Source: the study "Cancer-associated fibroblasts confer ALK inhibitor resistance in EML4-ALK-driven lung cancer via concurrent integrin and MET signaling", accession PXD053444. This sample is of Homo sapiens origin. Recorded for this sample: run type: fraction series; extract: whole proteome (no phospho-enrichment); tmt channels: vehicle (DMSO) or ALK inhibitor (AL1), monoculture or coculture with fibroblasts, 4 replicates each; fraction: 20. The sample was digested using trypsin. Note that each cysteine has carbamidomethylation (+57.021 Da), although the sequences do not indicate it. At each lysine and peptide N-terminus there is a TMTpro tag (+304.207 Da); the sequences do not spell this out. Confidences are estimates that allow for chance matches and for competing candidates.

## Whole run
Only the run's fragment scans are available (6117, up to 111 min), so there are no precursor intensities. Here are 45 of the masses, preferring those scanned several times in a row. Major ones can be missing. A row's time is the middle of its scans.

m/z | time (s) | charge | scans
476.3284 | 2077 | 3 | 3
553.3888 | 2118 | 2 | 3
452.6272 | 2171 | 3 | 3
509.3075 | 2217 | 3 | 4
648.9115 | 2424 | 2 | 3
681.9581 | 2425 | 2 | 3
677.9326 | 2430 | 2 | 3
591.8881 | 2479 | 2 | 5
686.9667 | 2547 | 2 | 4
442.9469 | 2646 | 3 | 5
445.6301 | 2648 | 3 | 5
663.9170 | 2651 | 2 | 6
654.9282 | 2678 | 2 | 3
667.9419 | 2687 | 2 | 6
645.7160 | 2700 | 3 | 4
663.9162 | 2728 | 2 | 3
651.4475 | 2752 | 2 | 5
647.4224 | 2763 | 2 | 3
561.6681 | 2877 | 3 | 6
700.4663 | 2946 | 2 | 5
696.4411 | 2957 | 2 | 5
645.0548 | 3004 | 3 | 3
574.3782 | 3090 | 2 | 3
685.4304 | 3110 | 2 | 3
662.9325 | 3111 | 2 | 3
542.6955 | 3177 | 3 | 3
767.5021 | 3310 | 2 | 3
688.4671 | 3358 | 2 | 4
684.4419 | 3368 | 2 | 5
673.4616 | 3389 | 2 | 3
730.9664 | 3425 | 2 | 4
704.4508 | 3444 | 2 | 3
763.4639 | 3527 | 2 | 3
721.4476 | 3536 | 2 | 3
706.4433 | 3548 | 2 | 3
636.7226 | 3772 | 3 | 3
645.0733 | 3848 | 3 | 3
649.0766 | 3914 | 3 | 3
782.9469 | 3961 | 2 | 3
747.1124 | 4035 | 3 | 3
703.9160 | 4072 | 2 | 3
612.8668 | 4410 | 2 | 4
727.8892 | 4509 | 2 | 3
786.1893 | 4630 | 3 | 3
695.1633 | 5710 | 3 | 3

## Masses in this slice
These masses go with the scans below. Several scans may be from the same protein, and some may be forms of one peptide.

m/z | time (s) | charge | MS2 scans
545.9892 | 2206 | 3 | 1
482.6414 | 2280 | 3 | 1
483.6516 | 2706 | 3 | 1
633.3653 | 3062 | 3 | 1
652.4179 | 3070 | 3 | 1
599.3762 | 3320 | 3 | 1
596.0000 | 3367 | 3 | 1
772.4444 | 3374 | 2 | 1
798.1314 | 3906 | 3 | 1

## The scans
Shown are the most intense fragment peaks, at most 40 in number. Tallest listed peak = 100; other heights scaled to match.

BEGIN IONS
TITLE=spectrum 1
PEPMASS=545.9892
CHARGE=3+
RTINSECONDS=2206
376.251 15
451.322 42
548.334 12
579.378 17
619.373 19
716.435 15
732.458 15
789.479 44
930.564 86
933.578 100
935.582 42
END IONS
Explained peaks: y1 at 451.322 | b3 at 548.334 | y2 at 579.378 | b4 at 619.373 | y3 at 716.435 | b5 at 732.458 | b6 at 789.479
Candidate sequences:
  TAAALGMHQK | confident

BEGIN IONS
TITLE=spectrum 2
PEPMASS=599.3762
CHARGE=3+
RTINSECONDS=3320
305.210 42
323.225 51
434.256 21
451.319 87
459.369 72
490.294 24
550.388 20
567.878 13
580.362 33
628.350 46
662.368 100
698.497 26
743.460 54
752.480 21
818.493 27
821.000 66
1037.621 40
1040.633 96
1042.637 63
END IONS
Explained peaks: b1 at 434.256 | y1 at 451.319 | y2 at 550.388 | y7^2 at 567.878 | b3 at 662.368 | y4 at 752.480
Candidate sequences:
  EIDLLRTTVK | confident

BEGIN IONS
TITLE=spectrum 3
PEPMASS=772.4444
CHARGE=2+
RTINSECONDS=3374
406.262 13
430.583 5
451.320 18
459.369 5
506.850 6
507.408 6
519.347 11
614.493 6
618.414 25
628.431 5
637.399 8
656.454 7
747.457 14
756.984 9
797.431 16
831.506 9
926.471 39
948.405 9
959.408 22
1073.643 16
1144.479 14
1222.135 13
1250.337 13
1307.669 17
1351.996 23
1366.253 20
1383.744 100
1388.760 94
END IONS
Explained peaks: b1 at 406.262 | y1 at 451.320 | b2 at 519.347 | b3 at 618.414 | y2 at 637.399 | b4 at 747.457 | y3 at 797.431 | y4 at 926.471
Candidate sequences:
  TLVECWK | confident

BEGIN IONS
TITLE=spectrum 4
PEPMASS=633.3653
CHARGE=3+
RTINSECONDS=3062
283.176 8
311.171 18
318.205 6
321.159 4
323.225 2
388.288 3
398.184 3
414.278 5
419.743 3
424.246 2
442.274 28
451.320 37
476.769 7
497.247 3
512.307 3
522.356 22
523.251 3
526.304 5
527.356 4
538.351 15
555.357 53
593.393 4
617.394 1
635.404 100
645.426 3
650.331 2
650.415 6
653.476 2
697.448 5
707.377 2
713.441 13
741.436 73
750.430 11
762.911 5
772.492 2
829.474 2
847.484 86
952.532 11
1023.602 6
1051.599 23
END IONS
Explained peaks: PNV internal at 311.171 | y3^2 at 318.205 | WPN internal at 398.184 | a1 at 414.278 | y5^2 at 424.246 | b1 at 442.274 | y1 at 451.320 | b5^2 at 476.769 | WPNV internal at 497.247 | PNVPD internal at 523.251 | b6^2 at 526.304 | a2 at 527.356 | y2 at 538.351 | b2 at 555.357 | y3-H2O at 617.394 | y3 at 635.404 | a3 at 713.441 | b3 at 741.436 | y4 at 750.430 | y5-H2O at 829.474 | y5 at 847.484 | b5 at 952.532 | a6 at 1023.602 | b6 at 1051.599
Candidate sequences:
  HIWPNVPDPSK | confident

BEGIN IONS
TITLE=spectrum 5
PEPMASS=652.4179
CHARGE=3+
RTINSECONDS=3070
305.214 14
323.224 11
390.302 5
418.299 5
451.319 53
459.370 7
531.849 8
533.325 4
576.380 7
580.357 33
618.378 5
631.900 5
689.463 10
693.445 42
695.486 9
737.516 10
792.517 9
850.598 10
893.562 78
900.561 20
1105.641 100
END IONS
Explained peaks: whole tag at 305.214 | y1 at 451.319 | y2 at 580.357 | b6^2 at 631.900 | y3 at 693.445 | b1 at 737.516 | y4 at 792.517 | b2 at 850.598 | y5 at 893.562 | y7 at 1105.641
Candidate sequences:
  KIPDTVLEK | confident

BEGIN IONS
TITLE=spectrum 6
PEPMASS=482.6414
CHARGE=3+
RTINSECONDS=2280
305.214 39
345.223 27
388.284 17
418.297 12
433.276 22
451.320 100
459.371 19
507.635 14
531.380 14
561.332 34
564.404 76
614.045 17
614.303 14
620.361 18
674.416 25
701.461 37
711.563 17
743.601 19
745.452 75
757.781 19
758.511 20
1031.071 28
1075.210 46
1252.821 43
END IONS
Explained peaks: whole tag at 305.214 | b1 at 433.276 | y1 at 451.320 | b2 at 561.332 | y2 at 564.404 | b3 at 674.416 | y3 at 701.461 | b4 at 745.452
Candidate sequences:
  QQLAHLK | confident

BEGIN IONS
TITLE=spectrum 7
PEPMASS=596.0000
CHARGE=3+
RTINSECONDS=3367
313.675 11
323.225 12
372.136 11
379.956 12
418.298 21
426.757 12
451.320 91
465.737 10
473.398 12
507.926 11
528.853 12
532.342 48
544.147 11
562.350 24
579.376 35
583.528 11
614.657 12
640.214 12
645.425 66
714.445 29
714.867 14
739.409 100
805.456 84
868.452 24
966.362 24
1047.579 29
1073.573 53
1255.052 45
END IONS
Explained peaks: b1 at 418.298 | y1 at 451.320 | b2 at 532.342 | y2-NH3 at 562.350 | y2 at 579.376 | b3 at 645.425 | y3 at 739.409 | b4 at 805.456 | y4 at 868.452 | b6 at 1047.579
Candidate sequences:
  INLCLECQK | confident

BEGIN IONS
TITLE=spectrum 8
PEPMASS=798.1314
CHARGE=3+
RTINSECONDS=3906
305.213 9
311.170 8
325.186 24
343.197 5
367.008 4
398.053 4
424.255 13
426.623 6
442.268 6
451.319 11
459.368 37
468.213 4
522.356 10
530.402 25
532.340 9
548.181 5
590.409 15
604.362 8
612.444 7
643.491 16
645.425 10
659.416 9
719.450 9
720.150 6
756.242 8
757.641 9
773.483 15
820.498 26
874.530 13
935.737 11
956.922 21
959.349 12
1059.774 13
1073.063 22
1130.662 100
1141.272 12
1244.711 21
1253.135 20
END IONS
Explained peaks: none
Candidate sequences: no confident match

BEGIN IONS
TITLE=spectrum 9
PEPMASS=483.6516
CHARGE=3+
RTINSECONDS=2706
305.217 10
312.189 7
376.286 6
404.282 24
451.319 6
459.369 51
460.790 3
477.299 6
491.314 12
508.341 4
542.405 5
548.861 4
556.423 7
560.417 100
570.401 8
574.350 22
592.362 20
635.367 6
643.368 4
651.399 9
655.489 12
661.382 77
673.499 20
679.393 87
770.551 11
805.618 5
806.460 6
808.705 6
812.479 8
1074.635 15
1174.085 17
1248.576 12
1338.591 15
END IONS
Explained peaks: none
Candidate sequences: none found

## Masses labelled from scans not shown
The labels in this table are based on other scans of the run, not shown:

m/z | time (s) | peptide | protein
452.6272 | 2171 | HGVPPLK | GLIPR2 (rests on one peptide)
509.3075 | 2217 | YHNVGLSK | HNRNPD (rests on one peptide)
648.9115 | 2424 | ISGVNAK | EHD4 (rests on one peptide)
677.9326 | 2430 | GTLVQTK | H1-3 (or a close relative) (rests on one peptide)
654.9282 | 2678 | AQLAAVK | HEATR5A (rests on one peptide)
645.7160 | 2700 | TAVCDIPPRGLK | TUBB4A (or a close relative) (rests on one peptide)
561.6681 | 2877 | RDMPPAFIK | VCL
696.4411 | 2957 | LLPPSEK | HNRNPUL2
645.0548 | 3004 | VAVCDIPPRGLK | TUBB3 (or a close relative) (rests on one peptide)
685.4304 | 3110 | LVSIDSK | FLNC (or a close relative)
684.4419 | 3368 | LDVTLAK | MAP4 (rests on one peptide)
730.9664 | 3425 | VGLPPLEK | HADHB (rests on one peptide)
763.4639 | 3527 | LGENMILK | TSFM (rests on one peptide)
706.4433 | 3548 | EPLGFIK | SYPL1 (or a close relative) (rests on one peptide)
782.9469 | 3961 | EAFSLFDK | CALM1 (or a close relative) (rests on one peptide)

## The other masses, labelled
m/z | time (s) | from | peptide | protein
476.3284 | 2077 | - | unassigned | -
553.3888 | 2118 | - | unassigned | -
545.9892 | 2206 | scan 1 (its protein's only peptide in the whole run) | TAAALGMHQK | ZBTB38 (rests on one peptide)
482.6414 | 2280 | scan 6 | QQLAHLK | NES
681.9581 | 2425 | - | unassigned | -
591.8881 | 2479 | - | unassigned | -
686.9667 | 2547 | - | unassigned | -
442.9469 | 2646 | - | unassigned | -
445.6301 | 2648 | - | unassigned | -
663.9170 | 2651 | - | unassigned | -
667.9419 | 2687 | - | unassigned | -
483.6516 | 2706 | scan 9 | unassigned | -
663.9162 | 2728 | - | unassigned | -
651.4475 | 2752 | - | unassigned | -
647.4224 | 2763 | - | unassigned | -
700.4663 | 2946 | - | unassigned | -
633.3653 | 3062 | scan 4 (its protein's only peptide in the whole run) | HIWPNVPDPSK | IL6ST (rests on one peptide)
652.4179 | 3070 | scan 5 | KIPDTVLEK | PRKDC
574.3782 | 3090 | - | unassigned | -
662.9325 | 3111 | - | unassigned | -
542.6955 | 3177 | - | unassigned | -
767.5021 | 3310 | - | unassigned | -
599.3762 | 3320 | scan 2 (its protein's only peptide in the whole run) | EIDLLRTTVK | AGAP1 (or a close relative) (rests on one peptide)
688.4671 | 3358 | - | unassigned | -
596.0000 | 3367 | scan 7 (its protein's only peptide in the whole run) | INLCLECQK | ZFYVE1 (rests on one peptide)
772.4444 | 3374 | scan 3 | TLVECWK | PRKDC
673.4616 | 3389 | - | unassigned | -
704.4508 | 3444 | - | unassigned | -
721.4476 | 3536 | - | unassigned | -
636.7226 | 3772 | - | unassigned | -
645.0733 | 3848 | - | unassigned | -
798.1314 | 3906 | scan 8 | unassigned | -
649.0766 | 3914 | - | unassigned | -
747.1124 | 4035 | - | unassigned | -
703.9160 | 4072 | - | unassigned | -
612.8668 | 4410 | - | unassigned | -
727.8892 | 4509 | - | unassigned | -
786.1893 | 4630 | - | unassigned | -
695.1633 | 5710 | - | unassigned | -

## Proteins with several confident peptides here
- Scans 3 and 5: 2 peptides of DNA-dependent protein kinase catalytic subunit (PRKDC, P78527). These scans cover residues 165-173 and 2240-2246 of its 4128 residues.